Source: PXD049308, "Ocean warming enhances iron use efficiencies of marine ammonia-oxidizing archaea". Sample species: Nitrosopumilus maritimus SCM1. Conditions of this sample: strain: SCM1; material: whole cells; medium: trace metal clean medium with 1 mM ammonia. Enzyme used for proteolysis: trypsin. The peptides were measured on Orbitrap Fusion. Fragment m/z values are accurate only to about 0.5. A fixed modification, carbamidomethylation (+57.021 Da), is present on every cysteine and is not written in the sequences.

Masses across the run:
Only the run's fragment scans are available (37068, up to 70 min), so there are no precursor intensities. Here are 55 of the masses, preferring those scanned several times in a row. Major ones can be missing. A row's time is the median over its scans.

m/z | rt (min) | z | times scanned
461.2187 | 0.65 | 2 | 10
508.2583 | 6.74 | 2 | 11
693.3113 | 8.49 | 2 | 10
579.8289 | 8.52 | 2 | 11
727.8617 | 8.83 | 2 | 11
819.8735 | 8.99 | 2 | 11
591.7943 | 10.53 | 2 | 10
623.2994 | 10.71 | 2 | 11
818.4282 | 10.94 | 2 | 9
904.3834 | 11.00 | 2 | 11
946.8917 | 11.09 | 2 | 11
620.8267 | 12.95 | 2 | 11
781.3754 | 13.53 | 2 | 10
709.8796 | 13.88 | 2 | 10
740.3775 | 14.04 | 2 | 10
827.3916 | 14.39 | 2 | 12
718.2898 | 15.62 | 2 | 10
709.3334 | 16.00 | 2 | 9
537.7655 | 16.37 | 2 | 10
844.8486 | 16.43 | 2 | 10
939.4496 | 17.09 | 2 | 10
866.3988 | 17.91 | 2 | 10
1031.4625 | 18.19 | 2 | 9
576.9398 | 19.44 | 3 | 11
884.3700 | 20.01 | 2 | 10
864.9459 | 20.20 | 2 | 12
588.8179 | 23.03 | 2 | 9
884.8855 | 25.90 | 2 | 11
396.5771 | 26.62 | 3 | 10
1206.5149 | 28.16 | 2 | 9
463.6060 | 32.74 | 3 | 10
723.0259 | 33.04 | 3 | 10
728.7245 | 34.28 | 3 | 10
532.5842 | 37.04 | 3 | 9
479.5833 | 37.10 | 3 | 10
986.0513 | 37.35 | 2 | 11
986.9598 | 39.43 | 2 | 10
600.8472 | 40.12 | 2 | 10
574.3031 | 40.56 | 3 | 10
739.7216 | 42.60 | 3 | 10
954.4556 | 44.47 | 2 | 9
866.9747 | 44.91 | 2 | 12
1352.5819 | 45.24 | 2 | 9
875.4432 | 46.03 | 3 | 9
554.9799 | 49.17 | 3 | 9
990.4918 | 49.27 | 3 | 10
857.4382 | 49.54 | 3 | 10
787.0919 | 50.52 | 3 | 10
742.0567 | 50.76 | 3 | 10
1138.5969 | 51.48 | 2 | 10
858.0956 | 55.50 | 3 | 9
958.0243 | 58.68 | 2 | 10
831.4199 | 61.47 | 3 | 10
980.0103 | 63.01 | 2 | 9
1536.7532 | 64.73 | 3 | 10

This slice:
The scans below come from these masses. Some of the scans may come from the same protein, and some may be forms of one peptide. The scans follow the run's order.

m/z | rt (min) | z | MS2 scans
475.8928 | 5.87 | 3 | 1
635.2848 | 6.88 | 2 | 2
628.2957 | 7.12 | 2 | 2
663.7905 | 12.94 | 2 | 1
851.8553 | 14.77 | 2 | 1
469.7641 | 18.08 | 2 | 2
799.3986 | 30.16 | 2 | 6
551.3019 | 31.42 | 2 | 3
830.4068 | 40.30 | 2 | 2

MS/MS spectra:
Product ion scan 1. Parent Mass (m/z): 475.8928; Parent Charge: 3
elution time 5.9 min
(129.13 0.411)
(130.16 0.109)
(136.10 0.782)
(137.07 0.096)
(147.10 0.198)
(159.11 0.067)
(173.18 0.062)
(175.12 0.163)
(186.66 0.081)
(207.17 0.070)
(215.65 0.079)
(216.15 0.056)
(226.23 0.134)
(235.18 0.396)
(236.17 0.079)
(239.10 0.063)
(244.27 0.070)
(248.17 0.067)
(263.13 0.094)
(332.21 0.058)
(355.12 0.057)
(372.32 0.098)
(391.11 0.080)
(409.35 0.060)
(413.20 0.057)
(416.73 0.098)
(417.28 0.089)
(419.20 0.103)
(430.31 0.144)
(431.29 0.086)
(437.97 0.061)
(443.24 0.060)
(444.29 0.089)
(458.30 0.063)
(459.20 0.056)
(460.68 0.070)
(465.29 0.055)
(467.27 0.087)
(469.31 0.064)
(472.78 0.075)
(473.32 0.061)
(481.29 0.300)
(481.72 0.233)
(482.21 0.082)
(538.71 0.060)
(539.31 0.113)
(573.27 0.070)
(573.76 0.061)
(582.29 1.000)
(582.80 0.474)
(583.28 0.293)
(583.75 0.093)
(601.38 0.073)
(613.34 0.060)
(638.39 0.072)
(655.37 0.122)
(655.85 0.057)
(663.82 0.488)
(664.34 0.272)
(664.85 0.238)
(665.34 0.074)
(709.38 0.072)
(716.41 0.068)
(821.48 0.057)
Assignments: 582.29 y10 2+, 136.10 imm. Y, 663.82 y11 2+, 235.18 a2, 481.29 y8 2+, 175.12 y1, 430.31 y3, 416.73 y7 2+, 263.13 b2, 538.71 y9 2+, 465.29 b4
Call: VYSDESEADVRR, probability 99%

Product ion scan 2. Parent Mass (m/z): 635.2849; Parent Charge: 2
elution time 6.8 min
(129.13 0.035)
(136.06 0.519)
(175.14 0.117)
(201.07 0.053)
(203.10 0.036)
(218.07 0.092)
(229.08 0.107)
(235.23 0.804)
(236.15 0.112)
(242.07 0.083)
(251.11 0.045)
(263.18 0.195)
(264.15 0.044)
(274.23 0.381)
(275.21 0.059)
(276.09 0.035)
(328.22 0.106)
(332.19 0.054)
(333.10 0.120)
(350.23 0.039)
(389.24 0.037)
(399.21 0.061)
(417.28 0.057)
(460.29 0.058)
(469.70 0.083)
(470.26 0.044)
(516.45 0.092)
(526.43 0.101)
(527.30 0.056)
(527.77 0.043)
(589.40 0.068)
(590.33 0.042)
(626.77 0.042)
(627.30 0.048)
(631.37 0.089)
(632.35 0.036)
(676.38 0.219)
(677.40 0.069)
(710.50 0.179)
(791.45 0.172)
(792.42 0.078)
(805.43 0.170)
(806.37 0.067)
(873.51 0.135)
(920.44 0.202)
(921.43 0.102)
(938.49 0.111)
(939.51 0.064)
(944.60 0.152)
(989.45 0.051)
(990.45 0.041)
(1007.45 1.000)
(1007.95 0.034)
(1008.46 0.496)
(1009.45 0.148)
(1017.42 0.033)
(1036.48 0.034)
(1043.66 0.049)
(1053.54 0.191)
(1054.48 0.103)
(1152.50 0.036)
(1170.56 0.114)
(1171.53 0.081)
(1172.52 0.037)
Compared with scan 1, the neutral mass is about 156.10 Da lighter. Shared peaks include that scan's b2 and y1. Moved by the same mass: that scan's y3 to 274.23 (y2 here).
Assignments: 1007.45 y9, 235.23 a2, 136.06 imm. Y, 274.23 y2, 676.38 y6, 920.44 y8, 263.18 b2, 805.43 y7, 175.14 y1, 1170.56 y10, 921.43 y8 M+1, 1171.53 y10 M+1, 677.40 y6 M+1, 589.40 y5, 806.37 y7 M+1, 460.29 y4, 332.19 b3-H2O, 989.45 y9-H2O, 350.23 b3, 389.24 y3, 1152.50 y10-H2O
Call: VYSDESEADVR, probability 99%

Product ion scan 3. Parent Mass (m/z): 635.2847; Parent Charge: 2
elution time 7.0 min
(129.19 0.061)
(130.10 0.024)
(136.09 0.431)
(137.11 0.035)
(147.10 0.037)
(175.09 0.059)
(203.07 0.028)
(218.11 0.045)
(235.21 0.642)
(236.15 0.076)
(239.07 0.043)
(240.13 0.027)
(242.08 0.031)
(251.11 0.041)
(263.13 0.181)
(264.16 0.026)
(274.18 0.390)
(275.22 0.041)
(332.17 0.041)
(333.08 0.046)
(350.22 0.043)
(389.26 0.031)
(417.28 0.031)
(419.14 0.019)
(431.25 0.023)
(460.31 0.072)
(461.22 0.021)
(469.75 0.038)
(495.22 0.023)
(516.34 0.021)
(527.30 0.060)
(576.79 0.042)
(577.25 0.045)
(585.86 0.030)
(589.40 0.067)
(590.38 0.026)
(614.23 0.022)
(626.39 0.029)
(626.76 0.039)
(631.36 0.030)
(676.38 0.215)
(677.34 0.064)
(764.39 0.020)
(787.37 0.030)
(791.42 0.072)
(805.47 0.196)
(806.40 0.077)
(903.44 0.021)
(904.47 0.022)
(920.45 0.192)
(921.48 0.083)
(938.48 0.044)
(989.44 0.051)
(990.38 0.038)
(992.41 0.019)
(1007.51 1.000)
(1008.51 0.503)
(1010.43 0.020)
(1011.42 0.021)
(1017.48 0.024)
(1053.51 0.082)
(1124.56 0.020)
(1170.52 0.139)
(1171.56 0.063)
Same precursor as scan 2 and at about the same time. Recurring here: scan 2's y3, y4, y5, y6, y7, y8, y9 and y10.
Assignments: 1007.51 y9, 235.21 a2, 1008.51 y9 M+1, 136.09 imm. Y, 274.18 y2, 676.38 y6, 805.47 y7, 920.45 y8, 263.13 b2, 1170.52 y10, 921.48 y8 M+1, 806.40 y7 M+1, 460.31 y4, 589.40 y5, 677.34 y6 M+1, 1171.56 y10 M+1, 175.09 y1, 989.44 y9-H2O, 350.22 b3, 332.17 b3-H2O, 389.26 y3, 585.86 y10 2+, 787.37 y7-H2O, 626.39 precursor-H2O 2+, 590.38 y5 M+1, 461.22 y4 M+1, 903.44 y8-NH3
Call: VYSDESEADVR, probability 99%

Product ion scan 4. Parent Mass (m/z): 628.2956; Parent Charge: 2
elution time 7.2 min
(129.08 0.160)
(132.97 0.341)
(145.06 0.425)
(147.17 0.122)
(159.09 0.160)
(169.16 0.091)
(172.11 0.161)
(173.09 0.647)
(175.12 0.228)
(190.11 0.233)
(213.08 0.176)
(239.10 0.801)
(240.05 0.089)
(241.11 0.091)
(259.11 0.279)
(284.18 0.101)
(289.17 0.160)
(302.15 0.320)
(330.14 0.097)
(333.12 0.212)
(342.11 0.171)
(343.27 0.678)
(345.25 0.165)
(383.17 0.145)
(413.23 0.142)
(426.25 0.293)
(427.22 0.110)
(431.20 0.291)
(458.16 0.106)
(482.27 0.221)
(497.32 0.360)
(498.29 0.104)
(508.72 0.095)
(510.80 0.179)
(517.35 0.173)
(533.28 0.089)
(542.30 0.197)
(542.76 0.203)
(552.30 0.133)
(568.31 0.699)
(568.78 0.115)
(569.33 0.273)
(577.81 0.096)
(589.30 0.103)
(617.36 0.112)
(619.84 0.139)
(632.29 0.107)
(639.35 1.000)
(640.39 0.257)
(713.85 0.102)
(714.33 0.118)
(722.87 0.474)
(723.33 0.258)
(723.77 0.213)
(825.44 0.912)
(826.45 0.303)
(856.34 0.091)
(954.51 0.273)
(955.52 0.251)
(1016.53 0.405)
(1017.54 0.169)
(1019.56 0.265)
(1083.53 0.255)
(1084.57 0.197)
Assignments: 639.35 y6, 825.44 y7, 568.31 y5, 173.09 b2, 145.06 a2, 497.32 y4, 302.15 b3, 826.45 y7 M+1, 426.25 y3, 431.20 b4, 954.51 y8, 640.39 y6 M+1, 1083.53 y9, 175.12 y1, 1084.57 y9 M+1, 542.30 y9 2+, 159.09 imm. W, 289.17 y2, 413.23 b4-H2O, 617.36 b5, 427.22 y3 M+1, 498.29 y4 M+1, 589.30 a5, 284.18 b3-H2O, 577.81 y10 2+
Call: TAEEWAAAHNR, probability 99%

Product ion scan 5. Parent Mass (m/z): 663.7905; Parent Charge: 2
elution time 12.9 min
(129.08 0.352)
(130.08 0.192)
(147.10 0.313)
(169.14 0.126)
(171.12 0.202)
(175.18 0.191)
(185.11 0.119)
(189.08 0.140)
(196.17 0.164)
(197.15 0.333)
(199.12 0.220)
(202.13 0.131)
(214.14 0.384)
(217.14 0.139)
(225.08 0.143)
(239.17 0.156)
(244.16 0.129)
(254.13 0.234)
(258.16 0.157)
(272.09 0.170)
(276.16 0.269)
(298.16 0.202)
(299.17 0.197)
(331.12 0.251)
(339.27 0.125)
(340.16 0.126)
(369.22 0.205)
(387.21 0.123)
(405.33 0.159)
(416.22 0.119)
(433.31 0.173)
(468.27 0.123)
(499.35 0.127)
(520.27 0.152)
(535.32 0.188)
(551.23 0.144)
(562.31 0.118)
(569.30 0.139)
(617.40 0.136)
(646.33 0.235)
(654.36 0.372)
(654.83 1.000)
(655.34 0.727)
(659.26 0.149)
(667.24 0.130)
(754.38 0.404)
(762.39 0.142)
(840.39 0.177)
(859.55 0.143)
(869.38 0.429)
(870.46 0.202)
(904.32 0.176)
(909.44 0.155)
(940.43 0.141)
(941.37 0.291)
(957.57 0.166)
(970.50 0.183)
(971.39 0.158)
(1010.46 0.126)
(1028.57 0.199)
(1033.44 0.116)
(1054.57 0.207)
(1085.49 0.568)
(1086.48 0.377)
Assignments: 654.83 precursor-H2O 2+, 1085.49 y9, 869.38 y7, 754.38 y6, 214.14 a2, 1086.48 y9 M+1, 129.08 y1-H2O, 147.10 y1, 276.16 y2, 870.46 y7 M+1, 970.50 y8, 904.32 b8-H2O, 405.33 y3, 258.16 y2-H2O, 520.27 y4, 225.08 b2-NH3, 667.24 y5, 340.16 b3-NH3, 339.27 b3-H2O, 387.21 y3-H2O, 1033.44 b9-H2O
Call: QIDTDSFDEEK, probability 99%

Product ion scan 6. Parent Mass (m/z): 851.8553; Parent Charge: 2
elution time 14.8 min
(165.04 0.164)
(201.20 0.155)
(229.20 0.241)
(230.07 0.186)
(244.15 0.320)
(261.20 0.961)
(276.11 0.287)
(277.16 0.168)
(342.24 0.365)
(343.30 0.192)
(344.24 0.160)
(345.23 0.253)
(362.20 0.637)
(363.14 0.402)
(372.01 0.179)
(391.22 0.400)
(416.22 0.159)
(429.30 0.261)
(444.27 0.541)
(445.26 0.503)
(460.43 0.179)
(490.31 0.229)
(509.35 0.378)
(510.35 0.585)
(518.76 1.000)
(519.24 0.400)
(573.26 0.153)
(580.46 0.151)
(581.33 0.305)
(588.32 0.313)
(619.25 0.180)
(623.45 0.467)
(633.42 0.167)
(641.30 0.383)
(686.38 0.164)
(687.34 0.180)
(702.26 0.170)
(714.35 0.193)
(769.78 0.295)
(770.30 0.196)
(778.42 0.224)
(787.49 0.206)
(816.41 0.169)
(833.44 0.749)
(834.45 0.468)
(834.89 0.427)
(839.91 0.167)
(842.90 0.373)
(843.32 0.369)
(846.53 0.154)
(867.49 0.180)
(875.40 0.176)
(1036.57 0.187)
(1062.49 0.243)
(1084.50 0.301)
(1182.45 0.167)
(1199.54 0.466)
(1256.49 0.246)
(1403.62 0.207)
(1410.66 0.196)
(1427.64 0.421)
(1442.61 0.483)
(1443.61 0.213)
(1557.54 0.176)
Assignments: no assignments
Call: no reliable match

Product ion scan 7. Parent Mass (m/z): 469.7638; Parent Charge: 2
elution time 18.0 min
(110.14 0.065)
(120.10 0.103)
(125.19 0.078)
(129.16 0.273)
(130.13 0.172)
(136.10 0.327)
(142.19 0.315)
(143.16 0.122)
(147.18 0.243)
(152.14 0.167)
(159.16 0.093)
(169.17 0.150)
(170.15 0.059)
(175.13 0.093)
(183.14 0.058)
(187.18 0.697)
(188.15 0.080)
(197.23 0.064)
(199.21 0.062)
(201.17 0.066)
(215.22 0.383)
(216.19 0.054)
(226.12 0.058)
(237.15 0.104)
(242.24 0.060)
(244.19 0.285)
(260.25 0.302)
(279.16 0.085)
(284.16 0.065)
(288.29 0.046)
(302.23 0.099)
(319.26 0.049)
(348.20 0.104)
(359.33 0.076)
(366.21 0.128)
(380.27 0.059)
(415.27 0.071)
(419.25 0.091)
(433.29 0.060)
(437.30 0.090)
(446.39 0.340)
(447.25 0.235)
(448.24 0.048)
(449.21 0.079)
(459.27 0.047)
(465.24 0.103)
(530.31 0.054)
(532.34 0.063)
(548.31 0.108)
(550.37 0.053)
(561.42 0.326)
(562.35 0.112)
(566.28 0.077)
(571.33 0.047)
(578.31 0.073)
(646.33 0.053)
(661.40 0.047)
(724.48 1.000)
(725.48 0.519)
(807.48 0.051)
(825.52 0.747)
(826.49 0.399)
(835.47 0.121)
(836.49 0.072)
Assignments: 724.48 y6, 825.52 y7, 187.18 a2, 725.48 y6 M+1, 826.49 y7 M+1, 215.22 b2, 446.39 y4, 136.10 imm. Y, 561.42 y5, 260.25 y2, 129.16 y1-H2O, 147.18 y1, 359.33 y3, 197.23 b2-H2O, 242.24 y2-H2O, 807.48 y7-H2O, 661.40 b6-H2O
Call: LTYDSVIK, probability 99%

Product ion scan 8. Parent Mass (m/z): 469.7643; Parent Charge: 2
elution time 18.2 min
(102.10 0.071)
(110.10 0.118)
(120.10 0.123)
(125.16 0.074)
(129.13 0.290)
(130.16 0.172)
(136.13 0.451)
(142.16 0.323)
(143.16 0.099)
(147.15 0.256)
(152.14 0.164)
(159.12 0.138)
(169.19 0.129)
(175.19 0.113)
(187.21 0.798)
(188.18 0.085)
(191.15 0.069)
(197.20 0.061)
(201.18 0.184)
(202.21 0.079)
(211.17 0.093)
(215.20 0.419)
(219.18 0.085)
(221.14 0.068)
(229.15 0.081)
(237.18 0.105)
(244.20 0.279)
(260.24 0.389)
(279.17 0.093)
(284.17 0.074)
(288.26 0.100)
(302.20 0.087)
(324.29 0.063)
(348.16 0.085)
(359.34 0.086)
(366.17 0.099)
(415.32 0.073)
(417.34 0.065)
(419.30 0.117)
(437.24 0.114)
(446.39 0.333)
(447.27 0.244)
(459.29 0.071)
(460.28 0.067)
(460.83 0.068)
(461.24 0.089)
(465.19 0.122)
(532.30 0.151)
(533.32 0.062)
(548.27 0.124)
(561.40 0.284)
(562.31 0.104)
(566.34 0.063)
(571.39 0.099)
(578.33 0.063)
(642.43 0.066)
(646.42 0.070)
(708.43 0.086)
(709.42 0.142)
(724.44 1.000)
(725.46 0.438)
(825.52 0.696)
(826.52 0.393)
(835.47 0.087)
Same precursor as scan 7 and at about the same time. The peaks in common include that scan's b2, y1, y2, y3, y4, y5, y6 and y7.
Assignments: 724.44 y6, 187.21 a2, 825.52 y7, 136.13 imm. Y, 725.46 y6 M+1, 215.20 b2, 826.52 y7 M+1, 260.24 y2, 446.39 y4, 129.13 y1-H2O, 561.40 y5, 147.15 y1, 359.34 y3, 460.83 precursor-H2O 2+, 197.20 b2-H2O
Call: LTYDSVIK, probability 99%

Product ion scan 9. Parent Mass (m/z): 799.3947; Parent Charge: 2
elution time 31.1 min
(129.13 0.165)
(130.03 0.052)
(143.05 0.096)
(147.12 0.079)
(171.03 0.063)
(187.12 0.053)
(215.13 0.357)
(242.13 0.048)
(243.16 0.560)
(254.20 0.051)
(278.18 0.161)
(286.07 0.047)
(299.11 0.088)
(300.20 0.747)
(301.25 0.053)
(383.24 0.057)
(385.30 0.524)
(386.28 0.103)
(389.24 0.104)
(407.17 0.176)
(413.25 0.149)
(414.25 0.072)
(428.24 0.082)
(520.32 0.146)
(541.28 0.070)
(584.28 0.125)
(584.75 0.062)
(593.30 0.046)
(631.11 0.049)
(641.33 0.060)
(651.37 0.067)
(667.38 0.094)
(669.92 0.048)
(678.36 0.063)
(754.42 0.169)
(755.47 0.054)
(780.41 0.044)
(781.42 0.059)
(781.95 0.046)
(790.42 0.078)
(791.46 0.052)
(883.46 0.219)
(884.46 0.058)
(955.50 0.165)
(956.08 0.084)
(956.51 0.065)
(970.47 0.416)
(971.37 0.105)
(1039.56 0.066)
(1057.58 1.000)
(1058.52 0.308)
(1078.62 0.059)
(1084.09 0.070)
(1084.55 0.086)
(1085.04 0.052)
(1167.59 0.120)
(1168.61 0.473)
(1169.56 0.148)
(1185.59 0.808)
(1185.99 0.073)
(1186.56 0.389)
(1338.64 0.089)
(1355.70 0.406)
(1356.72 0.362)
Assignments: 1057.58 y9, 1185.59 y10, 300.20 b3, 243.16 b2, 385.30 a4, 970.47 y8, 1355.70 y12, 1356.72 y12 M+1, 215.13 a2, 1058.52 y9 M+1, 883.46 y7, 407.17 y3, 754.42 y6, 129.13 y1-H2O, 278.18 y2, 413.25 b4, 520.32 y4, 584.28 y10-H2O 2+, 1167.59 y10-H2O, 971.37 y8 M+1, 389.24 y3-H2O, 667.38 y5, 1338.64 y12-NH3, 147.12 y1, 790.42 precursor-H2O 2+, 541.28 b5, 1039.56 y9-H2O, 678.36 y12 2+, 1078.62 b10, 884.46 y7 M+1, 755.47 y6 M+1, 593.30 y10 2+
Call: IEGIQSSESFIEMK, probability 99%

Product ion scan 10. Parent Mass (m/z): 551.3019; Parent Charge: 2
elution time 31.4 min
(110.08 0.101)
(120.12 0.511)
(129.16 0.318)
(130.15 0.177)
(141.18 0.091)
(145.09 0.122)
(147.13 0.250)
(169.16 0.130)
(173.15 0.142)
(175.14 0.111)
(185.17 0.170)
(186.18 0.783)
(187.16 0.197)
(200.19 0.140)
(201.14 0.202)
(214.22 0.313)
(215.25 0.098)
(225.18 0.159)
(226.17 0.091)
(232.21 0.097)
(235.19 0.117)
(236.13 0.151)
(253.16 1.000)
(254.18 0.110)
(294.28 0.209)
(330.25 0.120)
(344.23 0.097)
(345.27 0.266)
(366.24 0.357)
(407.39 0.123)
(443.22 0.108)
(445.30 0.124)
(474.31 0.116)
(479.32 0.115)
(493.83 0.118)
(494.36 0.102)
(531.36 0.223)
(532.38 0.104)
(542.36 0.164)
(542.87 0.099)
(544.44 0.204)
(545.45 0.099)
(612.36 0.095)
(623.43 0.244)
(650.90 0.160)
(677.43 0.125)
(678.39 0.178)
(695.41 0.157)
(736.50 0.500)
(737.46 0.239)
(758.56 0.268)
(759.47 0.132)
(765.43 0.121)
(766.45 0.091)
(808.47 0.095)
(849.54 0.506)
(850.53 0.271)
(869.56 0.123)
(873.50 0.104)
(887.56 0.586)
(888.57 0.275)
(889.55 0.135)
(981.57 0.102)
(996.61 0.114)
Assignments: 253.16 b2, 120.12 imm. F, 849.54 y7, 736.50 y6, 366.24 b3, 129.16 y1-H2O, 850.53 y7 M+1, 147.13 y1, 623.43 y5, 737.46 y6 M+1, 294.28 y2, 542.36 precursor-H2O 2+, 225.18 a2, 695.41 b6, 677.43 b6-H2O, 407.39 y3, 493.83 y8 2+, 235.19 b2-H2O, 479.32 b4, 110.08 imm. H, 808.47 b7
Call: DHIISELFK, probability 99%

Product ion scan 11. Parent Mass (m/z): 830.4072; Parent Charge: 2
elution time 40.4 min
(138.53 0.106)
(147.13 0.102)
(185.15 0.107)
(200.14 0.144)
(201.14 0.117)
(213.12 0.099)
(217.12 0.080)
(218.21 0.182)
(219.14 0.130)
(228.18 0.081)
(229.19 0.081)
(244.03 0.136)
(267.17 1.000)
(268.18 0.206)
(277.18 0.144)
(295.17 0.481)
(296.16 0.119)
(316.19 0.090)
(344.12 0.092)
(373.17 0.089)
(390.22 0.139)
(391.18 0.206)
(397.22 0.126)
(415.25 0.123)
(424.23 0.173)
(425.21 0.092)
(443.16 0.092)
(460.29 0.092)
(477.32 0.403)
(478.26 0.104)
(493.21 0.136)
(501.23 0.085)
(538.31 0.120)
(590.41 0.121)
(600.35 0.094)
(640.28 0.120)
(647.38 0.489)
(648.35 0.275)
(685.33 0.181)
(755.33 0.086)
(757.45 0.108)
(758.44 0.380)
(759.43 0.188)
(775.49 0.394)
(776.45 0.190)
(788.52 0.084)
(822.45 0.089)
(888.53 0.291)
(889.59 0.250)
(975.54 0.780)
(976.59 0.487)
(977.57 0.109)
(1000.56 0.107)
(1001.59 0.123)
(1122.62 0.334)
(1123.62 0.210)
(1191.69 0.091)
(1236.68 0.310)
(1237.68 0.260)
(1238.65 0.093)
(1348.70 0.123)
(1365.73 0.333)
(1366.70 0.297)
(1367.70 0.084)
Assignments: 267.17 a2, 975.54 y10, 647.38 y7, 976.59 y10 M+1, 295.17 b2, 477.32 y5, 775.49 y8, 758.44 y8-NH3, 1122.62 y11, 1365.73 y13, 1236.68 y12, 1366.70 y13 M+1, 888.53 y9, 1237.68 y12 M+1, 1123.62 y11 M+1, 776.45 y8 M+1, 759.43 y8-NH3 M+1, 218.21 y2, 685.33 b5, 424.23 b3, 200.14 y2-H2O, 277.18 b2-H2O, 390.22 y4, 1348.70 y13-NH3, 590.41 y6, 538.31 b4, 478.26 y5 M+1, 147.13 y1, 460.29 y5-NH3, 316.19 y3-NH3, 373.17 y4-NH3, 755.33 b6-NH3
Call: FFENFSIQGLSGDAK, probability 99%

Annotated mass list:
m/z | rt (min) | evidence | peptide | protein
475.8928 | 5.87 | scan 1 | VYSDESEADVRR | Heat shock protein DnaJ domain protein (A9A3W3)
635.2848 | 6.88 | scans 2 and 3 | VYSDESEADVR | Heat shock protein DnaJ domain protein (A9A3W3)
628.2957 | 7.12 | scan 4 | TAEEWAAAHNR | Heat shock protein DnaJ domain protein (A9A3W3)
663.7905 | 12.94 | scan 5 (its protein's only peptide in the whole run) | QIDTDSFDEEK | Arsenite methyltransferase (A9A248) (rests on one peptide)
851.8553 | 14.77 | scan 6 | unknown | -
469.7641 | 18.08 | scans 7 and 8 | LTYDSVIK | Heat shock protein DnaJ domain protein (A9A3W3)
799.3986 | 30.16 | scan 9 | IEGIQSSESFIEMK | Transcriptional regulator, AsnC family (A9A605)
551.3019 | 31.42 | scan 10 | DHIISELFK | Transcriptional regulator, AsnC family (A9A605)
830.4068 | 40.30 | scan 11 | FFENFSIQGLSGDAK | Heat shock protein DnaJ domain protein (A9A3W3)

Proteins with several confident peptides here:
- Scans 1, 2, 3, 4, 7, 8 and 11: 5 peptides of Heat shock protein DnaJ domain protein (Nmar_1767, A9A3W3). These scans cover residues 71-82, 97-107, 279-286 and 295-309 of its 384 residues.
- Scans 9 and 10: 2 peptides of Transcriptional regulator, AsnC family (Nmar_1587, A9A605). These scans cover residues 49-57 and 96-109 of its 124 residues.